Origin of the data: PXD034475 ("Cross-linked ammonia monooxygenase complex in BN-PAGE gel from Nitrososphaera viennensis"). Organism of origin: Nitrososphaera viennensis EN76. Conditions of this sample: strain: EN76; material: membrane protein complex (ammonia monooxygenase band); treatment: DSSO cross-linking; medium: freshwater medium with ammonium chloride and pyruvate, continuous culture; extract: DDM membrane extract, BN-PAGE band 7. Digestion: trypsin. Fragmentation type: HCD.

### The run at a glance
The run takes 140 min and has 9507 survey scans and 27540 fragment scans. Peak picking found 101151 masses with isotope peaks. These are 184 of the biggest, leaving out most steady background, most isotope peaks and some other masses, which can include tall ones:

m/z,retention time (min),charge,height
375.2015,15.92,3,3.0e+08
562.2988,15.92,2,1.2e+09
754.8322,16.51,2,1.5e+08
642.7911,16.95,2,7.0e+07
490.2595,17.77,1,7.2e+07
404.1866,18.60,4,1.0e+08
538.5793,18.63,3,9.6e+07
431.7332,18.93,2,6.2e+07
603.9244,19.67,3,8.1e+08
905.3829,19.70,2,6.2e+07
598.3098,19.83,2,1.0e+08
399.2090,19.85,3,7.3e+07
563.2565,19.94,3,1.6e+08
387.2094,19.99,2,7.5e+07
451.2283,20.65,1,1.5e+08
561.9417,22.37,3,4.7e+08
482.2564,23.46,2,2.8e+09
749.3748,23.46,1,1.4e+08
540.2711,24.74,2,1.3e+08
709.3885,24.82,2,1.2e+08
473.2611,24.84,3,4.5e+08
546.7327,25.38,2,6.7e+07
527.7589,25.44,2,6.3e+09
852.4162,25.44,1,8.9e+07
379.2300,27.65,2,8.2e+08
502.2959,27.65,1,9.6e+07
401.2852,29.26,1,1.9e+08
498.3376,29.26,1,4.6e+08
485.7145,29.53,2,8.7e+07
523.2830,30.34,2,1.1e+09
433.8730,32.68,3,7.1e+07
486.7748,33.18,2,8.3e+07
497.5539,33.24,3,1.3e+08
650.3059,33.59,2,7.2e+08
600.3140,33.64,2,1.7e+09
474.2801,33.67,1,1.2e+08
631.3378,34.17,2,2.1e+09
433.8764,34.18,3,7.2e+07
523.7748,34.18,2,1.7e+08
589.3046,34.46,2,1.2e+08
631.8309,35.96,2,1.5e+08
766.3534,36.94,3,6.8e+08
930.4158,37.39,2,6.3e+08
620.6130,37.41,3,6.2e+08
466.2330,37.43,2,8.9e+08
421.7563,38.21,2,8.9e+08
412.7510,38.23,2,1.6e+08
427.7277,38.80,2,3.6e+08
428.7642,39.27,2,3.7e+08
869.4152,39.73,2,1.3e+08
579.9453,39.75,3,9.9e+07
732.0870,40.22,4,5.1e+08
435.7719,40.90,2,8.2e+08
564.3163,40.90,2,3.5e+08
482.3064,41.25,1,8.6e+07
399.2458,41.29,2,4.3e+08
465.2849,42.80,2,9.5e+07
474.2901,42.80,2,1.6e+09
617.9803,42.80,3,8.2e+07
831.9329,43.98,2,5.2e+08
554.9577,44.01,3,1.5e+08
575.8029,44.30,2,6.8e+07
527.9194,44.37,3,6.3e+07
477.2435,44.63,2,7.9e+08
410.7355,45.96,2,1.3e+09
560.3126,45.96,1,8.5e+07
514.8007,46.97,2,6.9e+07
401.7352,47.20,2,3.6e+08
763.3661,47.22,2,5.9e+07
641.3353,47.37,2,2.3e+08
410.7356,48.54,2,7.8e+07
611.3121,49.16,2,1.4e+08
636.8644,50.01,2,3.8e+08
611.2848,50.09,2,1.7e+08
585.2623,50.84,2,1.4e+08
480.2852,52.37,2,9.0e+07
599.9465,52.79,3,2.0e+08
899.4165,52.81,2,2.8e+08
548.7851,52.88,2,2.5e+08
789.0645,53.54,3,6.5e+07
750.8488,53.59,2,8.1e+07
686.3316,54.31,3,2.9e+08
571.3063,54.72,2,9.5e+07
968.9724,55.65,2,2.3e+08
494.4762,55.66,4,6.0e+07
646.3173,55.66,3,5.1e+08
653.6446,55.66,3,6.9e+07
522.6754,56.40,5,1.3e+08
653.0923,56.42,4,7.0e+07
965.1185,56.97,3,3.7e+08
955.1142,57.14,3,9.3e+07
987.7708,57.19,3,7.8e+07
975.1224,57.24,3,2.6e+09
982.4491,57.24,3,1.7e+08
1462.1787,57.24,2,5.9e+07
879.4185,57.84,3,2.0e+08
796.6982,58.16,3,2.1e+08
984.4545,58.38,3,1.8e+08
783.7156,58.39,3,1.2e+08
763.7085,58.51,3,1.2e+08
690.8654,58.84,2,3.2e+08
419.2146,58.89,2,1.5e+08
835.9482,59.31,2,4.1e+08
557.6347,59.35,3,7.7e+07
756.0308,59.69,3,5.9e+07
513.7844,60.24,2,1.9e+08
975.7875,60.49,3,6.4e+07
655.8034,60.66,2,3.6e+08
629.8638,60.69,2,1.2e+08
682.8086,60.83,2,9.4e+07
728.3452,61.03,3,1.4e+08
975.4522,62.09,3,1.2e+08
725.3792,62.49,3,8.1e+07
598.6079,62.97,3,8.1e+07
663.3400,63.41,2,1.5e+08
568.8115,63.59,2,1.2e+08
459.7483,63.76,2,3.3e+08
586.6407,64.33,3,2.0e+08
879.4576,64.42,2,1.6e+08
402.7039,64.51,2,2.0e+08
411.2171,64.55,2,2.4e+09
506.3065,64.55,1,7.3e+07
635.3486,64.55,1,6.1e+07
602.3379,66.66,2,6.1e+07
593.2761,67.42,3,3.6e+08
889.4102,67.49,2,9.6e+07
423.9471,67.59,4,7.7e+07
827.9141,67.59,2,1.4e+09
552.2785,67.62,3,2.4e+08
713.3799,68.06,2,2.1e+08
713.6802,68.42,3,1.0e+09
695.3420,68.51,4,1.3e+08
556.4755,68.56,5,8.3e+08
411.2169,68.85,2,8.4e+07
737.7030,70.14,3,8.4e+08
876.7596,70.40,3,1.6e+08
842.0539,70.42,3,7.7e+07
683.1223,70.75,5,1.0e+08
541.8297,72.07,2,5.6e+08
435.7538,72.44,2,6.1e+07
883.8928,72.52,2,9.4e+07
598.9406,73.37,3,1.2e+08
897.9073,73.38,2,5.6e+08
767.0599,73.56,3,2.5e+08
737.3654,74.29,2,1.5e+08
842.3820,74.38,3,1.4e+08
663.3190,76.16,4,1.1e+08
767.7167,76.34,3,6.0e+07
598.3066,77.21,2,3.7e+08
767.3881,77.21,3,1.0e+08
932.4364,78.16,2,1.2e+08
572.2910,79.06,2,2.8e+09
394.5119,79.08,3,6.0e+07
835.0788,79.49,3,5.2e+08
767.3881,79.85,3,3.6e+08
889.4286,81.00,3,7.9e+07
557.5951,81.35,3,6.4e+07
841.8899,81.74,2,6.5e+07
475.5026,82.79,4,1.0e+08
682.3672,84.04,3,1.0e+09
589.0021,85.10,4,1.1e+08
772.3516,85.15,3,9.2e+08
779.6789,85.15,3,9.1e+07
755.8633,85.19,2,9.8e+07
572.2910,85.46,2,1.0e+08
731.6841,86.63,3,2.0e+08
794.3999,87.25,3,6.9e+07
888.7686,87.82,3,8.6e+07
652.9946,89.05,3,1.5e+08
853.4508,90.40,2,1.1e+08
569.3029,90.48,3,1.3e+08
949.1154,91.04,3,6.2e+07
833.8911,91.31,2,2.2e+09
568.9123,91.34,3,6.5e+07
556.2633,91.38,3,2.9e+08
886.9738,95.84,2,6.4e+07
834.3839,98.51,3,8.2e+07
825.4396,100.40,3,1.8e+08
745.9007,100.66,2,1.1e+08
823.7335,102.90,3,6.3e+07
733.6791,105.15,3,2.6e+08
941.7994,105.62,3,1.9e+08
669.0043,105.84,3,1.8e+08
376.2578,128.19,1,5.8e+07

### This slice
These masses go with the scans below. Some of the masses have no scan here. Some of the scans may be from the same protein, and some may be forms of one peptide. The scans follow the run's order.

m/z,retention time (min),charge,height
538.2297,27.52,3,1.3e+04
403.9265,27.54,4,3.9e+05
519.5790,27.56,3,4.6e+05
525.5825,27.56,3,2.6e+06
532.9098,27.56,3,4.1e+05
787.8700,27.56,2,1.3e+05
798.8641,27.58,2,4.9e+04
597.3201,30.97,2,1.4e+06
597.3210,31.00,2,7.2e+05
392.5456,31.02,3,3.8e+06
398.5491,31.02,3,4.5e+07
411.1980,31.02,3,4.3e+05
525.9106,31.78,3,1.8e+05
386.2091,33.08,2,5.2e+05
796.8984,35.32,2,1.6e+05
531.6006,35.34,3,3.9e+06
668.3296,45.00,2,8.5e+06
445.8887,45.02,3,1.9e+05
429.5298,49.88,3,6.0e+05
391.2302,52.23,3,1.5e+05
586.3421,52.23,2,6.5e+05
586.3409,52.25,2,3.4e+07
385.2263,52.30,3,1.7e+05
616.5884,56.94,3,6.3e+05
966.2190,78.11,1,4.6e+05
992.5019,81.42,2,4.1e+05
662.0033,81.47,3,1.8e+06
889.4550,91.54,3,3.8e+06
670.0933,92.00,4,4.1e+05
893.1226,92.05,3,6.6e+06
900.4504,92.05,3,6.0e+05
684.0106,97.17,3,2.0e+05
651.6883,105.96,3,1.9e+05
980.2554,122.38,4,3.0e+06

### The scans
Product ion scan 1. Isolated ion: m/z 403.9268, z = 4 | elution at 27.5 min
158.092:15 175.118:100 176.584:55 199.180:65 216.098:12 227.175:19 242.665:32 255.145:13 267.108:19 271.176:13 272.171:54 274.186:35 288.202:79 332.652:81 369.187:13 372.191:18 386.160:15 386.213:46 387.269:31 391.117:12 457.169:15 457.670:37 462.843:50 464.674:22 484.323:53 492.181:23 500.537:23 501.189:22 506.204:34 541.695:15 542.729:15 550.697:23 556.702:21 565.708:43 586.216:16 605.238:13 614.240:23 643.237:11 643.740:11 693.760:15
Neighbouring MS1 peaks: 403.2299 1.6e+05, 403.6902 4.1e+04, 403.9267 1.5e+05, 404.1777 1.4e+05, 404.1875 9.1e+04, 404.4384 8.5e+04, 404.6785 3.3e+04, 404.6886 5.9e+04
Possible sequences:
1. LITNAGDSSNTDNPR with a calcium ion in place of two protons (+37.947 Da); the site is not settled - fairly confident
Annotation:
175.118 → y1
272.171 → y2
386.213 → y3
550.697 → y10++
586.216 → y11++
643.237 → y12++
693.760 → y13++
227.175 → b2
158.092 → y1-NH3
255.145 → y2-NH3
369.187 → y3-NH3
541.695 → y10-H2O++
199.180 → a2
643.740 → y12++ isotope

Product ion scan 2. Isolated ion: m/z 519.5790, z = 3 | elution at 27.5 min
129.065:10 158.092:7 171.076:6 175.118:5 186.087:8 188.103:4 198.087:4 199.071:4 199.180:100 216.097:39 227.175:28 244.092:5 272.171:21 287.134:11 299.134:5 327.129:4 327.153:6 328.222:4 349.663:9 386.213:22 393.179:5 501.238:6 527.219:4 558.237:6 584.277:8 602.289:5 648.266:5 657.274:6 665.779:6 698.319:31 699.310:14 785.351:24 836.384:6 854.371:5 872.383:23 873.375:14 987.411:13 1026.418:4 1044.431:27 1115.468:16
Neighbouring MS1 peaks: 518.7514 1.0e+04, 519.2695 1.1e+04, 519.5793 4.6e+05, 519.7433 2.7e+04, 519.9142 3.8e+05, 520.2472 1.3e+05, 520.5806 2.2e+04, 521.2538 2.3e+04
Against scan 1, the neutral mass is about 55.96 Da lighter. Shared peaks include scan 1's b2, y1, y2 and y3. Shifted by that mass, divided by the ion's charge: that scan's y11++ to 558.237, y13++ to 665.779.
Possible sequences:
1. LITNAGDSSNT(-h2o)DNPR - leaning
2. LITNAGDSS(-h2o)NTDNPR - doubtful
Annotation, assuming the first:
175.118 → y1
272.171 → y2
386.213 → y3
501.238 → y4
584.277 → y5
698.319 → y6
349.663 → y6++
785.351 → y7
393.179 → y7++
872.383 → y8
987.411 → y9
1044.431 → y10
1115.468 → y11
558.237 → y11++
665.779 → y13++
227.175 → b2
328.222 → b3
158.092 → y1-NH3
854.371 → y8-H2O
1026.418 → y10-H2O
657.274 → y13-NH3++
199.180 → a2
129.065 → internal AG
171.076 → internal T(-h2o)D-CO
186.087 → internal NA
188.103 → internal TN-CO
198.087 → internal NT(-h2o)
199.071 → internal T(-h2o)D
216.097 → internal TN
244.092 → internal AGD
287.134 → internal TNA
327.129 → internal DNP

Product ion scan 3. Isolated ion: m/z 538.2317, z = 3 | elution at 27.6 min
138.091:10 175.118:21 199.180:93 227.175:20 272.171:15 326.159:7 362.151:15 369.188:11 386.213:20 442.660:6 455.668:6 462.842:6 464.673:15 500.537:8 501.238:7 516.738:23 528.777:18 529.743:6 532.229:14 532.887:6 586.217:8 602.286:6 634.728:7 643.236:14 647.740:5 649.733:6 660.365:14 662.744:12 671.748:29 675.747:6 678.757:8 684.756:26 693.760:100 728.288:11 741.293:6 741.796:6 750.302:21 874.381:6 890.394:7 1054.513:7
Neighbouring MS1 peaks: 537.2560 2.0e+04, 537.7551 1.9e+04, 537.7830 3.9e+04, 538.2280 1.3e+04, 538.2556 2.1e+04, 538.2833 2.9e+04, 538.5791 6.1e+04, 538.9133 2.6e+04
The same neutral mass as scan 1, at another charge and at about the same time. Shared peaks include scan 1's b2, y1, y2, y3, y11++, y12++ and y13++.
Possible sequences:
1. LITNAGDSSNTDNPR + a calcium ion in place of two protons (+37.947 Da) (site open) - fairly confident
Annotation:
175.118 → y1
272.171 → y2
386.213 → y3
501.238 → y4
602.286 → y5
890.394 → y8
586.217 → y11++
643.236 → y12++
693.760 → y13++
462.842 → y13+++
750.302 → y14++
500.537 → y14+++
227.175 → b2
369.188 → y3-NH3
634.728 → y12-NH3++
684.756 → y13-H2O++
741.293 → y14-H2O++
741.796 → y14-NH3++
199.180 → a2
532.229 → prec-H2O+++

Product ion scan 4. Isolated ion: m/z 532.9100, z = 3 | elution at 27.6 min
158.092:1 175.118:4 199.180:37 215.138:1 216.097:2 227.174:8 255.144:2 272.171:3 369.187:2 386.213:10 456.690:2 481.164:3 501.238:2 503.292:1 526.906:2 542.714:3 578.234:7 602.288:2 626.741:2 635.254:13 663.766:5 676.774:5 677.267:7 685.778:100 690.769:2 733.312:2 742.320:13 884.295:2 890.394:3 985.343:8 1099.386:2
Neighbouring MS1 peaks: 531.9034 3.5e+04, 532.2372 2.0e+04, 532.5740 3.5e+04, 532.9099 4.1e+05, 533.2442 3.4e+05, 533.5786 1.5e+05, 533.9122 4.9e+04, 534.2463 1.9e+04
Compared with scan 3, this peptide measures about 15.97 Da lighter. The peaks in common include that scan's b2, y1, y2, y3, y4, y5 and y8. Moved by the same mass, divided by the ion's charge: that scan's y11++ to 578.234, y12++ to 635.254, y13++ to 685.778, y14++ to 742.320.
Possible sequences:
1. LITNAGDSSNTDNPR + a sodium ion in place of a proton (+21.982 Da) (site open) - fairly confident
Annotation:
175.118 → y1
272.171 → y2
386.213 → y3
501.238 → y4
602.288 → y5
890.394 → y8
542.714 → y10++
578.234 → y11++
635.254 → y12++
685.778 → y13++
742.320 → y14++
227.174 → b2
158.092 → y1-NH3
255.144 → y2-NH3
369.187 → y3-NH3
626.741 → y12-NH3++
676.774 → y13-H2O++
677.267 → y13-NH3++
733.312 → y14-H2O++
199.180 → a2
526.906 → prec-H2O+++
215.138 → internal IT
216.097 → internal TN

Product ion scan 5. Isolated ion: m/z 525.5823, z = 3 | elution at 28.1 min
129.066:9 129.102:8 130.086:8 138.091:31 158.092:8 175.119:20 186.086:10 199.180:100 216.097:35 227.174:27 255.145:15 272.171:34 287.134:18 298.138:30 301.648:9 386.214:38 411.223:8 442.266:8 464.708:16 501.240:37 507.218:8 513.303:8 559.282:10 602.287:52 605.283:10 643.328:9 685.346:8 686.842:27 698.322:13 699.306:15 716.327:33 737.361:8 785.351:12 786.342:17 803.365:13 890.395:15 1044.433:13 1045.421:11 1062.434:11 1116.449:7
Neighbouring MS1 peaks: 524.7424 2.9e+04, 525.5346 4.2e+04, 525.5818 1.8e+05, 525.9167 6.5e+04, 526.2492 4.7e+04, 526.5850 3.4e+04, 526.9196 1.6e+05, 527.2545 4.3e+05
Relative to scan 4, the neutral mass is about 21.98 Da lighter. The peaks in common include scan 4's b2, y1, y2, y3, y4, y5 and y8.
Possible sequences:
1. LITNAGDSSNTDNPR - confident
Annotation:
175.119 → y1
272.171 → y2
386.214 → y3
501.240 → y4
602.287 → y5
301.648 → y5++
716.327 → y6
803.365 → y7
890.395 → y8
1062.434 → y10
227.174 → b2
442.266 → b4
513.303 → b5
685.346 → b7
158.092 → y1-NH3
255.145 → y2-NH3
698.322 → y6-H2O
699.306 → y6-NH3
785.351 → y7-H2O
786.342 → y7-NH3
1044.433 → y10-H2O
1045.421 → y10-NH3
1116.449 → y11-NH3
199.180 → a2
129.066 → internal AG
186.086 → internal NA
216.097 → internal TN
287.134 → internal TNA

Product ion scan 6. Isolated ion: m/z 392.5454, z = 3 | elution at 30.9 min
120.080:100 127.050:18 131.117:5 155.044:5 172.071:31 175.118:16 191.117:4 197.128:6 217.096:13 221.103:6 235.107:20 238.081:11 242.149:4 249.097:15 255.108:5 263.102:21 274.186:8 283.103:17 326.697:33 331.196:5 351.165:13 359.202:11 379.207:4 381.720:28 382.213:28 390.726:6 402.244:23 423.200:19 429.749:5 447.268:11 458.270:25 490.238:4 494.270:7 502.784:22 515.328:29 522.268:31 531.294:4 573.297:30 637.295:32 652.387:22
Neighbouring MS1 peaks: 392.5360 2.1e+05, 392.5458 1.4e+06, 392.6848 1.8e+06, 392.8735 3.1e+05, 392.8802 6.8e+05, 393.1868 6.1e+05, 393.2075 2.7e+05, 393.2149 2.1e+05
Possible sequences:
1. D(-h2o)GQLQHIQVR - fairly confident
Annotation:
175.118 → y1
274.186 → y2
402.244 → y3
515.328 → y4
652.387 → y5
326.697 → y5++
390.726 → y6++
447.268 → y7++
155.044 → b2
283.103 → b3
382.213 → y6-NH3++
502.784 → y8-NH3++
531.294 → y9-NH3++
127.050 → a2
255.108 → a3
379.207 → internal LQH

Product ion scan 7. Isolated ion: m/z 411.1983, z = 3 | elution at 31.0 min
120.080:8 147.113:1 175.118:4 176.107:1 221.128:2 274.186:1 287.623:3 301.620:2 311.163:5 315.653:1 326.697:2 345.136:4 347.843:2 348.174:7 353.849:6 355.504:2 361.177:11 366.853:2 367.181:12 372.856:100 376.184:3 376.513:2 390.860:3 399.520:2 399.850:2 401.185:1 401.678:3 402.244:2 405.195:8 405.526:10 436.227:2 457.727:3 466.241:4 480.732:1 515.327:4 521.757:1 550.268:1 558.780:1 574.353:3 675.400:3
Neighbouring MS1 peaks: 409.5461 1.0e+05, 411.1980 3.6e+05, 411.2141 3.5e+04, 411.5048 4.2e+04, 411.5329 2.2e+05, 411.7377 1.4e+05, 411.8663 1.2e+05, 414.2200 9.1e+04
Possible sequences: no confident match

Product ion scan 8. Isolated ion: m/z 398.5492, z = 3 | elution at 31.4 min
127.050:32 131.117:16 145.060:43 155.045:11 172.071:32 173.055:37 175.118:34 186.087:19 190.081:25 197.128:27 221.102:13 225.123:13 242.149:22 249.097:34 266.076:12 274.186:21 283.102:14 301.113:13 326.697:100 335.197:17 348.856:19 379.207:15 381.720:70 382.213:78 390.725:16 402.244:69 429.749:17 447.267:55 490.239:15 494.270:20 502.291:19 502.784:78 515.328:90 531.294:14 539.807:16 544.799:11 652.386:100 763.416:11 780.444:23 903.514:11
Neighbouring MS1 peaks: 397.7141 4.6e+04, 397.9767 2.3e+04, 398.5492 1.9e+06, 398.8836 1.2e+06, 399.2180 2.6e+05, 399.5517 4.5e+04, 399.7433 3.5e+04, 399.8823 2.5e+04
Compared with scan 6, the neutral mass is about 18.01 Da heavier. The peaks in common include that scan's y1, y2, y3, y4, y5, y5++, y6++ and y7++. Shifted by that mass: that scan's b2 to 173.055, b3 to 301.113.
Possible sequences:
1. DGQLQHIQVR - confident
Annotation:
175.118 → y1
274.186 → y2
402.244 → y3
515.328 → y4
652.386 → y5
326.697 → y5++
780.444 → y6
390.725 → y6++
447.267 → y7++
539.807 → y9++
173.055 → b2
301.113 → b3
763.416 → y6-NH3
382.213 → y6-NH3++
502.784 → y8-NH3++
531.294 → y9-NH3++
155.045 → b2-H2O
283.102 → b3-H2O
145.060 → a2
186.087 → internal GQ
242.149 → internal QL
379.207 → internal LQH

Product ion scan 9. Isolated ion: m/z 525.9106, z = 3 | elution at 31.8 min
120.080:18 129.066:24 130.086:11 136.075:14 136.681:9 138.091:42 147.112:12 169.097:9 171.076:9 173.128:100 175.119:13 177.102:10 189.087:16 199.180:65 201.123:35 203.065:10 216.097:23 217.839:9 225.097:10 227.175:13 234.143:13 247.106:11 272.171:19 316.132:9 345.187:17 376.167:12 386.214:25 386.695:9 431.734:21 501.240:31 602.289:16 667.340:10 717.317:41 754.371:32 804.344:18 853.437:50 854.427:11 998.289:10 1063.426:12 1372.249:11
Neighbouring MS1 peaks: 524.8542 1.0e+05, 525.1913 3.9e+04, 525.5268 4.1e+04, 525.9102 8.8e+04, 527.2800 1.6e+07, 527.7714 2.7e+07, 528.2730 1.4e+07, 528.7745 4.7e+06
Relative to scan 5, this peptide measures about 0.98 Da heavier. The peaks in common include that scan's b2, y1, y2, y3, y4 and y5. Moved by the same mass: that scan's y6 to 717.317, y7 to 804.344, y10 to 1063.426.
Possible sequences:
1. LITNAGDSSN(deam)TDNPR - confident
Annotation:
175.119 → y1
272.171 → y2
386.214 → y3
501.240 → y4
602.289 → y5
717.317 → y6
804.344 → y7
1063.426 → y10
227.175 → b2
667.340 → b7-H2O
754.371 → b8-H2O
199.180 → a2

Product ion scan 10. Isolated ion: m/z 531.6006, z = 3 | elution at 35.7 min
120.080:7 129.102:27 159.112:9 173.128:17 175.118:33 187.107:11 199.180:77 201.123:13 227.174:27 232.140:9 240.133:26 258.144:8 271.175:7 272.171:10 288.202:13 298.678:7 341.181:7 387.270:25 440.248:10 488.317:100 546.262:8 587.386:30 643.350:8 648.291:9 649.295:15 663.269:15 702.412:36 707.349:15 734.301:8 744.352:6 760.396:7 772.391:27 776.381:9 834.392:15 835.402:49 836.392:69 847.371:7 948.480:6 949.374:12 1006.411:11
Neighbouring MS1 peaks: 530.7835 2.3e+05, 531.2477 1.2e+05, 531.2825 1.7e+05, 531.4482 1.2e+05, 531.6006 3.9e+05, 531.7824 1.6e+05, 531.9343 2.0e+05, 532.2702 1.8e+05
Possible sequences:
1. EKTVGDNM(ox)DVTVLR - confident
Annotation:
175.118 → y1
288.202 → y2
387.270 → y3
488.317 → y4
587.386 → y5
702.412 → y6
258.144 → b2
744.352 → b7
1006.411 → b9
271.175 → y2-NH3
240.133 → b2-H2O
341.181 → b3-H2O
440.248 → b4-H2O

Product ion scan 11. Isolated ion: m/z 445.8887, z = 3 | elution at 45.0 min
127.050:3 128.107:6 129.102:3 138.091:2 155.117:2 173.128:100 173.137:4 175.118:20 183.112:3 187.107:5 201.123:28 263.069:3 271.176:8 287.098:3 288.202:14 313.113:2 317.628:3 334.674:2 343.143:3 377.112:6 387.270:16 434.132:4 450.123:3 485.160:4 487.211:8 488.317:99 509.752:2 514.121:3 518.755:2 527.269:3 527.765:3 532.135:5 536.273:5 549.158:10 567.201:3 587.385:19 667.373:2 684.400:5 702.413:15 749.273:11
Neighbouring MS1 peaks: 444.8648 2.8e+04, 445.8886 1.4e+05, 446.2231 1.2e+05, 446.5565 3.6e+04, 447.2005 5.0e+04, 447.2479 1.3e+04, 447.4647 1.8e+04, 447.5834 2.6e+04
Compared with scan 10, the neutral mass is about 257.14 Da lighter. The peaks in common include scan 10's y1, y2, y3, y4, y5 and y6. Shifted by that mass: that scan's b7 to 487.211 (b5 here), b9 to 749.273 (b7 here).
Possible sequences:
1. TVGDNM(ox)DVTVLR - confident
Annotation:
175.118 → y1
288.202 → y2
387.270 → y3
488.317 → y4
587.385 → y5
702.413 → y6
201.123 → b2
487.211 → b5
749.273 → b7
271.176 → y2-NH3
684.400 → y6-H2O
183.112 → b2-H2O
173.128 → a2
263.069 → internal M(ox)D
287.098 → internal GDN
377.112 → internal DNM(ox)
434.132 → internal GDNM(ox)

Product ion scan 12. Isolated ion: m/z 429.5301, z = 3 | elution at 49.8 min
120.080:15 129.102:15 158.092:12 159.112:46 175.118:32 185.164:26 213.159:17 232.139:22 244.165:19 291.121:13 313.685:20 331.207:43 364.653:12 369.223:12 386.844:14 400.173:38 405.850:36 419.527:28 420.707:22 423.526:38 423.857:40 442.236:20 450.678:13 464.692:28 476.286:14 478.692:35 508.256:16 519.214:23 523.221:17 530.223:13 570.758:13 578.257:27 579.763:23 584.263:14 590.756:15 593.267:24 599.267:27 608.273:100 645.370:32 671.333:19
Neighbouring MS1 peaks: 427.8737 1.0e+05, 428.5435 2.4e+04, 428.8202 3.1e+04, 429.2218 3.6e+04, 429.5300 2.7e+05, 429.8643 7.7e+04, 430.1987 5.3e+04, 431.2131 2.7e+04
Possible sequences:
1. AGLQNSAFEVGR and a calcium ion in place of two protons (+37.947 Da), position not fixed by the fragments - fairly confident
Annotation:
175.118 → y1
232.139 → y2
331.207 → y3
523.221 → y9++
579.763 → y10++
386.844 → y10+++
608.273 → y11++
405.850 → y11+++
158.092 → y1-NH3
450.678 → y8-NH3++
570.758 → y10-H2O++
599.267 → y11-H2O++
423.526 → prec-H2O+++
423.857 → prec-NH3+++
120.080 → F immonium

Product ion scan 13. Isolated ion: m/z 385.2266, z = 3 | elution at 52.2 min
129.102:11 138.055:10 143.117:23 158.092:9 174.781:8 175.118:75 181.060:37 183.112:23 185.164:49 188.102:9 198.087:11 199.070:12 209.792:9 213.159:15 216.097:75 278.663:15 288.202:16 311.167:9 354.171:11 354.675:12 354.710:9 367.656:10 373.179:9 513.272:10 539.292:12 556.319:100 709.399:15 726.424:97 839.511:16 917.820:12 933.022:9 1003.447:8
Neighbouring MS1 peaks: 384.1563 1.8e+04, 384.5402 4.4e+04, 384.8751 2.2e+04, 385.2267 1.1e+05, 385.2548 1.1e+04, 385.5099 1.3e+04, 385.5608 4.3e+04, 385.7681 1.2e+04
Possible sequences:
1. SQVIGINT(-h2o)AIR - fairly confident
Annotation:
175.118 → y1
288.202 → y2
556.319 → y5
278.663 → y5++
726.424 → y7
839.511 → y8
216.097 → b2
158.092 → y1-NH3
539.292 → y5-NH3
709.399 → y7-NH3
354.710 → y7-H2O++
198.087 → b2-H2O
199.070 → b2-NH3
188.102 → a2
185.164 → internal VI-CO
213.159 → internal VI

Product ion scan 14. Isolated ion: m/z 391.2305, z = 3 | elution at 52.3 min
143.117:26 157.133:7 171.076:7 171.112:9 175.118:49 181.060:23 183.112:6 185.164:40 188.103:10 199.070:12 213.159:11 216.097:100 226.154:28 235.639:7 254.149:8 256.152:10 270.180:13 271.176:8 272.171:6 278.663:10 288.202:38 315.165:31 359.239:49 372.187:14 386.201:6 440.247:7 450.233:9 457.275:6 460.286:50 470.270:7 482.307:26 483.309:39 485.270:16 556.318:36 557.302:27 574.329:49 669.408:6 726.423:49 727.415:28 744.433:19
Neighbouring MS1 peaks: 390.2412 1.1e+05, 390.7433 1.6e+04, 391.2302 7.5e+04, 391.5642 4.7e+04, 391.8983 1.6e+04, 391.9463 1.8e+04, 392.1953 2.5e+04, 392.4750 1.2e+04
Compared with scan 13, the neutral mass is about 18.01 Da heavier. Shared peaks include that scan's b2, y1 and y2. Shifted by that mass: that scan's y5 to 574.329, y7 to 744.433.
Possible sequences:
1. SQVIGINTAIR - confident
Annotation:
175.118 → y1
288.202 → y2
359.239 → y3
460.286 → y4
574.329 → y5
744.433 → y7
216.097 → b2
315.165 → b3
485.270 → b5
271.176 → y2-NH3
556.318 → y5-H2O
557.302 → y5-NH3
278.663 → y5-H2O++
669.408 → y6-H2O
726.423 → y7-H2O
199.070 → b2-NH3
188.103 → a2
457.275 → a5
143.117 → internal IG-CO
171.112 → internal IG
185.164 → internal VI-CO
213.159 → internal VI
270.180 → internal VIG
386.201 → internal GINT

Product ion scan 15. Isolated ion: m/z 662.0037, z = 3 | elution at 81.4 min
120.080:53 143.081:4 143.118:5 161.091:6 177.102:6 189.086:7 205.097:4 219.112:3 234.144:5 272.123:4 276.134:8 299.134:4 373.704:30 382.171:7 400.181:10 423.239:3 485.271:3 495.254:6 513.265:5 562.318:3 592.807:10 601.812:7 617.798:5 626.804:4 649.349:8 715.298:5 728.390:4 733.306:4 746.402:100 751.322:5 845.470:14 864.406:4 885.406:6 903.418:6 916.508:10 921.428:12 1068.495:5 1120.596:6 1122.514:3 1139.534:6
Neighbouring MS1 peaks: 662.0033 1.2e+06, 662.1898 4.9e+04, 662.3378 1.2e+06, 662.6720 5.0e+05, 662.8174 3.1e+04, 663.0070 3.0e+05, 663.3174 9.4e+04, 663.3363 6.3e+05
Possible sequences:
1. STTGEFAGIGFAVPSNTISK - confident
Annotation:
234.144 → y2
562.318 → y5
649.349 → y6
746.402 → y7
373.704 → y7++
845.470 → y8
423.239 → y8++
916.508 → y9
1120.596 → y11
189.086 → b2
751.322 → b8
864.406 → b9
921.428 → b10
1068.495 → b11
1139.534 → b12
728.390 → y7-H2O
272.123 → b3-H2O
733.306 → b8-H2O
903.418 → b10-H2O
161.091 → a2
177.102 → internal GF-CO
205.097 → internal GF
219.112 → internal FA
276.134 → internal FAG
299.134 → internal PSN
400.181 → internal PSNT
513.265 → internal PSNTI
120.080 → F immonium

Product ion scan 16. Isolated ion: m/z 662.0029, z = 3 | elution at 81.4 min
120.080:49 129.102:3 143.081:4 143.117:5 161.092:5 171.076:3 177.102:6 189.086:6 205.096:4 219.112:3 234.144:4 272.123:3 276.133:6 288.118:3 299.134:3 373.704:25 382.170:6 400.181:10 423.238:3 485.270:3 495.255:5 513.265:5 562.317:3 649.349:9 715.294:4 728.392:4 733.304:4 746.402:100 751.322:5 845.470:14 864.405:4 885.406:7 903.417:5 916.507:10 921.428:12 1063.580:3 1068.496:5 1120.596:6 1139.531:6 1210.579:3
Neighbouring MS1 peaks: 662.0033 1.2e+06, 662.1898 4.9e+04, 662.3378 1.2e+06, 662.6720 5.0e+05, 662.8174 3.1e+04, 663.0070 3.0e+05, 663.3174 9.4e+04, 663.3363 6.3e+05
Same precursor as scan 15 and at about the same time. Recurring here: that scan's y5, y6, y7, y7++, y8, y8++, y9 and y11.
Possible sequences:
1. STTGEFAGIGFAVPSNTISK - confident
Annotation:
234.144 → y2
562.317 → y5
649.349 → y6
746.402 → y7
373.704 → y7++
845.470 → y8
423.238 → y8++
916.507 → y9
1063.580 → y10
1120.596 → y11
189.086 → b2
751.322 → b8
864.405 → b9
921.428 → b10
1068.496 → b11
1139.531 → b12
129.102 → y1-H2O
728.392 → y7-H2O
171.076 → b2-H2O
272.123 → b3-H2O
903.417 → b10-H2O
161.092 → a2
177.102 → internal GF-CO
205.096 → internal GF
219.112 → internal FA
276.133 → internal FAG
288.118 → internal TGE
299.134 → internal PSN
400.181 → internal PSNT
513.265 → internal PSNTI
120.080 → F immonium

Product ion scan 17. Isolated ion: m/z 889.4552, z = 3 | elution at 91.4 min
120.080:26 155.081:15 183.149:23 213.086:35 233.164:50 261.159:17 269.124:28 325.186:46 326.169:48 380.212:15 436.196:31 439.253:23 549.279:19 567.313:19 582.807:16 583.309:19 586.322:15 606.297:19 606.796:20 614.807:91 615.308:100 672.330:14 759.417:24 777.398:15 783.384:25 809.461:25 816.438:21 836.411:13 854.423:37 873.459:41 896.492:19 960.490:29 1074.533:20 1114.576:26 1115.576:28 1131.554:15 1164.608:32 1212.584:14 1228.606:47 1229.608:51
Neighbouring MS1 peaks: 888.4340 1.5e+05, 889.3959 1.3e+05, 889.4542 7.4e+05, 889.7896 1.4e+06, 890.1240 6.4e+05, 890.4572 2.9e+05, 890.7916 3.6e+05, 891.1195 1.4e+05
Possible sequences:
1. FIPDIIQTDAPINPGNSGGPLLNM(ox)R - confident
Annotation:
436.196 → y3
549.279 → y4
759.417 → y6
380.212 → y6++
816.438 → y7
873.459 → y8
960.490 → y9
1074.533 → y10
1131.554 → y11
1228.606 → y12
614.807 → y12++
261.159 → b2
586.322 → b5
1114.576 → b10
809.461 → y8-CH4SO
896.492 → y9-CH4SO
1164.608 → y12-CH4SO
582.807 → y12-CH4SO++
606.297 → y12-NH3++
233.164 → a2
155.081 → internal PG
213.086 → internal PD
269.124 → internal NPG
325.186 → internal PIN
326.169 → internal IPD
439.253 → internal IPDI
567.313 → internal PDIIQ
120.080 → F immonium
583.309 → y12-CH4SO++ isotope
606.796 → y12-NH3++ isotope
615.308 → y12++ isotope
1115.576 → b10 isotope
1229.608 → y12 isotope

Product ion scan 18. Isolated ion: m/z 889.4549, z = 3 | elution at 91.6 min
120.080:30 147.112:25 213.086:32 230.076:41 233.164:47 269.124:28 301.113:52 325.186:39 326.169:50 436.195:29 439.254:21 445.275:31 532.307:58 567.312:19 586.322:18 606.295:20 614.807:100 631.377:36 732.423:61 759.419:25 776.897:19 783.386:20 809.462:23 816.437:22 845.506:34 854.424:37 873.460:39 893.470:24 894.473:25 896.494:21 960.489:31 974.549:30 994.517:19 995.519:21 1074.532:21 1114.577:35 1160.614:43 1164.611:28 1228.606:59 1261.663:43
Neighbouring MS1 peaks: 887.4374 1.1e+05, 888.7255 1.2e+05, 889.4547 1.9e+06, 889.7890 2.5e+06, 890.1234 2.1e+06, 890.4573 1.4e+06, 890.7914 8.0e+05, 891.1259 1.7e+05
The same precursor as scan 17 and at about the same time. Recurring here: that scan's y3, y6, y7, y8, y9, y10, y12 and y12++.
Possible sequences:
1. FIPDIIQTDAPINPGNSGGPLLNM(ox)R - fairly confident
Annotation:
436.195 → y3
759.419 → y6
816.437 → y7
873.460 → y8
960.489 → y9
1074.532 → y10
1228.606 → y12
614.807 → y12++
776.897 → y15++
586.322 → b5
1114.577 → b10
809.462 → y8-CH4SO
896.494 → y9-CH4SO
1164.611 → y12-CH4SO
606.295 → y12-NH3++
233.164 → a2
269.124 → internal NPG
325.186 → internal PIN
326.169 → internal IPD
439.254 → internal IPDI
567.312 → internal PDIIQ
120.080 → F immonium

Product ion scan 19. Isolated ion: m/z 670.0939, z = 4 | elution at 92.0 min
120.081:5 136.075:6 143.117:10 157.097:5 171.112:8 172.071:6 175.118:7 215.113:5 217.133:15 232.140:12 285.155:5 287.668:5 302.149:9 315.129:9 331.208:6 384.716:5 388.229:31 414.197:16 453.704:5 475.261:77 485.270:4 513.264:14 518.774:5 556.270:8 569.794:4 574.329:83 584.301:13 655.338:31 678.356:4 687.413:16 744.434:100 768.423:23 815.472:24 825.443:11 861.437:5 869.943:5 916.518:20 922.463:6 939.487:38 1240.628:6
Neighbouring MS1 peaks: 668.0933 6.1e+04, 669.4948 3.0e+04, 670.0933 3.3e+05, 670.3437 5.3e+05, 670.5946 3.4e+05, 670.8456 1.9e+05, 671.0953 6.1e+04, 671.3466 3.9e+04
Possible sequences:
1. VGEQVAAIGNPFGLSSSM(ox)TAGIVSGVGR - confident
Annotation:
175.118 → y1
232.140 → y2
331.208 → y3
388.229 → y4
475.261 → y5
574.329 → y6
287.668 → y6++
687.413 → y7
744.434 → y8
815.472 → y9
916.518 → y10
869.943 → y18++
157.097 → b2
414.197 → b4
513.264 → b5
584.301 → b6
655.338 → b7
768.423 → b8
825.443 → b9
939.487 → b10
1240.628 → b13
215.113 → y2-NH3
922.463 → b10-NH3
485.270 → a5
143.117 → internal VA-CO
171.112 → internal VA
172.071 → internal GN
285.155 → internal IGN
302.149 → internal PFG
315.129 → internal GEQ
120.081 → F immonium

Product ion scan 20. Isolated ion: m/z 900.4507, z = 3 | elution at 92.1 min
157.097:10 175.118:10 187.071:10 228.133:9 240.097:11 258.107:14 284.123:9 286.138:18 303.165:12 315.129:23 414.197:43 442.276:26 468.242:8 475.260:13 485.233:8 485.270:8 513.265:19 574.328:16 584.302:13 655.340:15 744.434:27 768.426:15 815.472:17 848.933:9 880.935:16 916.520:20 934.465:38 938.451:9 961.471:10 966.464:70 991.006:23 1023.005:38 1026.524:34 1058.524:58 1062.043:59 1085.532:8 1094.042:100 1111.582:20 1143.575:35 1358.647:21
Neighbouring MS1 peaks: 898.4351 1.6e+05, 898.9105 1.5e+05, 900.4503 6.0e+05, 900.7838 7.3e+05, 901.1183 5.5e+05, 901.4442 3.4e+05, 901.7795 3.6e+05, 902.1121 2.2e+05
Possible sequences: unidentified

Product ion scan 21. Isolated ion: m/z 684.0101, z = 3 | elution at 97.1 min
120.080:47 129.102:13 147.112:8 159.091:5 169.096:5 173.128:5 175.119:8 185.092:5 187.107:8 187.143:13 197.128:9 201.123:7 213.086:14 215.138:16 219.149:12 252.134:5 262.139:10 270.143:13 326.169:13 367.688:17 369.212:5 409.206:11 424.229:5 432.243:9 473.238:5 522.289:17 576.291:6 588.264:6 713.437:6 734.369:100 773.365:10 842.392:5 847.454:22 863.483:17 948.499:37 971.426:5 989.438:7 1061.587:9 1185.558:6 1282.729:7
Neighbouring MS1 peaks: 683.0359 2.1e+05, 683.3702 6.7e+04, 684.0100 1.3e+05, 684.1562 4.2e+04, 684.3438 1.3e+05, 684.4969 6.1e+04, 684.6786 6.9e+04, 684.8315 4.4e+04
Possible sequences:
1. VSTVEAADSELTLPDLFDK - confident
Annotation:
147.112 → y1
262.139 → y2
409.206 → y3
522.289 → y4
734.369 → y6
367.688 → y6++
847.454 → y7
424.229 → y7++
948.499 → y8
1061.587 → y9
187.107 → b2
773.365 → b8
989.438 → b10
129.102 → y1-H2O
169.096 → b2-H2O
270.143 → b3-H2O
369.212 → b4-H2O
842.392 → b9-H2O
971.426 → b10-H2O
1185.558 → b12-H2O
173.128 → internal TV-CO
185.092 → internal PD-CO
187.143 → internal LT-CO
197.128 → internal LT-H2O
201.123 → internal TV
213.086 → internal PD
215.138 → internal LT
326.169 → internal LPD
473.238 → internal PDLF
588.264 → internal PDLFD
120.080 → F immonium

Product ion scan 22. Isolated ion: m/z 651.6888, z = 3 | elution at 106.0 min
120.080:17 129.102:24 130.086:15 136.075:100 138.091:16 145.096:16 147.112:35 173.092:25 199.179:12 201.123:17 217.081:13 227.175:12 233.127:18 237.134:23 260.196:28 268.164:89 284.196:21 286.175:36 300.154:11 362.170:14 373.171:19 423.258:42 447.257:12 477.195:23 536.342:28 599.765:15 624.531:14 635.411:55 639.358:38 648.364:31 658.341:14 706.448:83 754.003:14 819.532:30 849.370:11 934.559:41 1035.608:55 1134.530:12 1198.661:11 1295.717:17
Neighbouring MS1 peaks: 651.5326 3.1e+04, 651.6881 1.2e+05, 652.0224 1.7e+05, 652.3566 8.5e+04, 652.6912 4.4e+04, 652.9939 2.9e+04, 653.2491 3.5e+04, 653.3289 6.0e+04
Possible sequences:
1. ATILGSDPYTDLAVLYIK - confident
Annotation:
147.112 → y1
260.196 → y2
423.258 → y3
536.342 → y4
635.411 → y5
706.448 → y6
819.532 → y7
934.559 → y8
1035.608 → y9
1198.661 → y10
1295.717 → y11
648.364 → y11++
173.092 → b2
286.175 → b3
658.341 → b7
1134.530 → b11
129.102 → y1-H2O
130.086 → y1-NH3
639.358 → y11-H2O++
268.164 → b3-H2O
145.096 → a2
199.179 → internal IL-CO
217.081 → internal TD
227.175 → internal IL
284.196 → internal ILG
300.154 → internal DLA
362.170 → internal PYT
373.171 → internal LGSD
447.257 → internal AVLY
477.195 → internal DPYT
136.075 → Y immonium

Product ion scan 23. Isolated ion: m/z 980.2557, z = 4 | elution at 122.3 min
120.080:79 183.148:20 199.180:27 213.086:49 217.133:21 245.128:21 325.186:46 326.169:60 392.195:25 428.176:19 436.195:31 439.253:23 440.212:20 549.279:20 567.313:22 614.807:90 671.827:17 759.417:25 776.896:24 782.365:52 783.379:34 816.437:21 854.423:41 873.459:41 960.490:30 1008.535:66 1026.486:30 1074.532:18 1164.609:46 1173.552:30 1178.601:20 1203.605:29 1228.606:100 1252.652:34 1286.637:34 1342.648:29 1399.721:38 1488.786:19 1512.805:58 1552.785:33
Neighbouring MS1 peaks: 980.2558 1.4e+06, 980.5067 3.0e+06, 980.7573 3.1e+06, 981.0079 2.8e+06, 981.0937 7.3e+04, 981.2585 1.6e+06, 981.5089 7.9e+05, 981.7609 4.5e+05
Compared with scan 17, the neutral mass is about 1251.65 Da heavier. Recurring here: scan 17's y4, y6, y7, y8, y9, y10, y12 and y12++. Shifted by that mass: that scan's b2 to 1512.805 (b14 here).
Possible sequences:
1. LIPSQDSGPLPFFIPDIIQTDAPINPGNSGGPLLNM(ox)R - fairly confident
Annotation:
436.195 → y3
549.279 → y4
759.417 → y6
816.437 → y7
873.459 → y8
960.490 → y9
1074.532 → y10
1228.606 → y12
614.807 → y12++
1342.648 → y13
671.827 → y13++
1552.785 → y15
776.896 → y15++
1203.605 → y23++
1008.535 → b10
1252.652 → b12
1399.721 → b13
1512.805 → b14
1164.609 → y12-CH4SO
1488.786 → y15-CH4SO
199.180 → a2
213.086 → internal PD
217.133 → internal PF-CO
245.128 → internal PF
325.186 → internal PIN
326.169 → internal IPD
392.195 → internal PFF
428.176 → internal PSQD
439.253 → internal IPDI
567.313 → internal PDIIQ
120.080 → F immonium

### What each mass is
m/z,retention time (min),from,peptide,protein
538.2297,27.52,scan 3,"LITNAGDSSNTDNPR, carrying a calcium ion in place of two protons (+37.947 Da) at an undetermined site",Putative 2-alkenal reductase (A0A060HP70)
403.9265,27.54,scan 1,LITNAGDSSNTDNPR with a calcium ion in place of two protons (+37.947 Da); the site is not settled,Putative 2-alkenal reductase (A0A060HP70)
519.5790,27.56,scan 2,LITNAGDSSNT(-h2o)DNPR (site uncertain),Putative 2-alkenal reductase (A0A060HP70)
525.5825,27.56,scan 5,LITNAGDSSNTDNPR,Putative 2-alkenal reductase (A0A060HP70)
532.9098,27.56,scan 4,LITNAGDSSNTDNPR with a sodium ion in place of a proton (+21.982 Da) (unlocalised),Putative 2-alkenal reductase (A0A060HP70)
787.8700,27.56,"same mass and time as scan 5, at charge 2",LITNAGDSSNTDNPR,Putative 2-alkenal reductase (A0A060HP70)
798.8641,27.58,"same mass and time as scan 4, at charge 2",LITNAGDSSNTDNPR + a sodium ion in place of a proton (+21.982 Da) (site open),Putative 2-alkenal reductase (A0A060HP70)
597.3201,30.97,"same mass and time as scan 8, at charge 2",DGQLQHIQVR,Putative 2-alkenal reductase (A0A060HP70)
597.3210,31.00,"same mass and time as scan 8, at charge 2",DGQLQHIQVR,Putative 2-alkenal reductase (A0A060HP70)
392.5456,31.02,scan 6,D(-h2o)GQLQHIQVR,Putative 2-alkenal reductase (A0A060HP70)
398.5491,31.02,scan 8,DGQLQHIQVR,Putative 2-alkenal reductase (A0A060HP70)
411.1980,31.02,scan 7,no label,-
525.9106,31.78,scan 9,LITNAGDSSN(deam)TDNPR,Putative 2-alkenal reductase (A0A060HP70)
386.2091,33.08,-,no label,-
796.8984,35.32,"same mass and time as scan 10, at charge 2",EKTVGDNM(ox)DVTVLR,Putative 2-alkenal reductase (A0A060HP70)
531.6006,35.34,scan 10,EKTVGDNM(ox)DVTVLR,Putative 2-alkenal reductase (A0A060HP70)
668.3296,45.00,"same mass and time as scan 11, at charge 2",TVGDNM(ox)DVTVLR,Putative 2-alkenal reductase (A0A060HP70)
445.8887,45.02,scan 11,TVGDNM(ox)DVTVLR,Putative 2-alkenal reductase (A0A060HP70)
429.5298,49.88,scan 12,"AGLQNSAFEVGR, carrying a calcium ion in place of two protons (+37.947 Da) at an undetermined site",Putative 2-alkenal reductase (A0A060HP70)
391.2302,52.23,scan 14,SQVIGINTAIR,Putative 2-alkenal reductase (A0A060HP70)
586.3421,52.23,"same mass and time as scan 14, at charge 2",SQVIGINTAIR,Putative 2-alkenal reductase (A0A060HP70)
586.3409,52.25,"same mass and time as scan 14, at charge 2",SQVIGINTAIR,Putative 2-alkenal reductase (A0A060HP70)
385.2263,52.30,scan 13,SQVIGINT(-h2o)AIR,Putative 2-alkenal reductase (A0A060HP70)
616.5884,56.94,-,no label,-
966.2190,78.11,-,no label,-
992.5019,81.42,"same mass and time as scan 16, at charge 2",STTGEFAGIGFAVPSNTISK,Putative 2-alkenal reductase (A0A060HP70)
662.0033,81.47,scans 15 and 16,STTGEFAGIGFAVPSNTISK,Putative 2-alkenal reductase (A0A060HP70)
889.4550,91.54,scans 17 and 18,FIPDIIQTDAPINPGNSGGPLLNM(ox)R,Putative 2-alkenal reductase (A0A060HP70)
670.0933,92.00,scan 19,VGEQVAAIGNPFGLSSSM(ox)TAGIVSGVGR,Putative 2-alkenal reductase (A0A060HP70)
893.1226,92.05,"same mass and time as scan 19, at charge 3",VGEQVAAIGNPFGLSSSM(ox)TAGIVSGVGR,Putative 2-alkenal reductase (A0A060HP70)
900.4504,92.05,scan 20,no label,-
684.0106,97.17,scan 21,VSTVEAADSELTLPDLFDK,Putative 2-alkenal reductase (A0A060HP70)
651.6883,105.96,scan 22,ATILGSDPYTDLAVLYIK,Putative 2-alkenal reductase (A0A060HP70)
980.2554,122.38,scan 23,LIPSQDSGPLPFFIPDIIQTDAPINPGNSGGPLLNM(ox)R,Putative 2-alkenal reductase (A0A060HP70)

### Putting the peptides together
- Scans 1, 2, 3, 4, 5, 6, 8, 9, 10, 11, 12, 13, 14, 15, 16, 17, 18, 19, 21, 22 and 23: 12 peptides of Putative 2-alkenal reductase (NVIE_011300, A0A060HP70). These scans cover residues 41-86, 143-160, 180-275 and 372-395 of its 406 residues.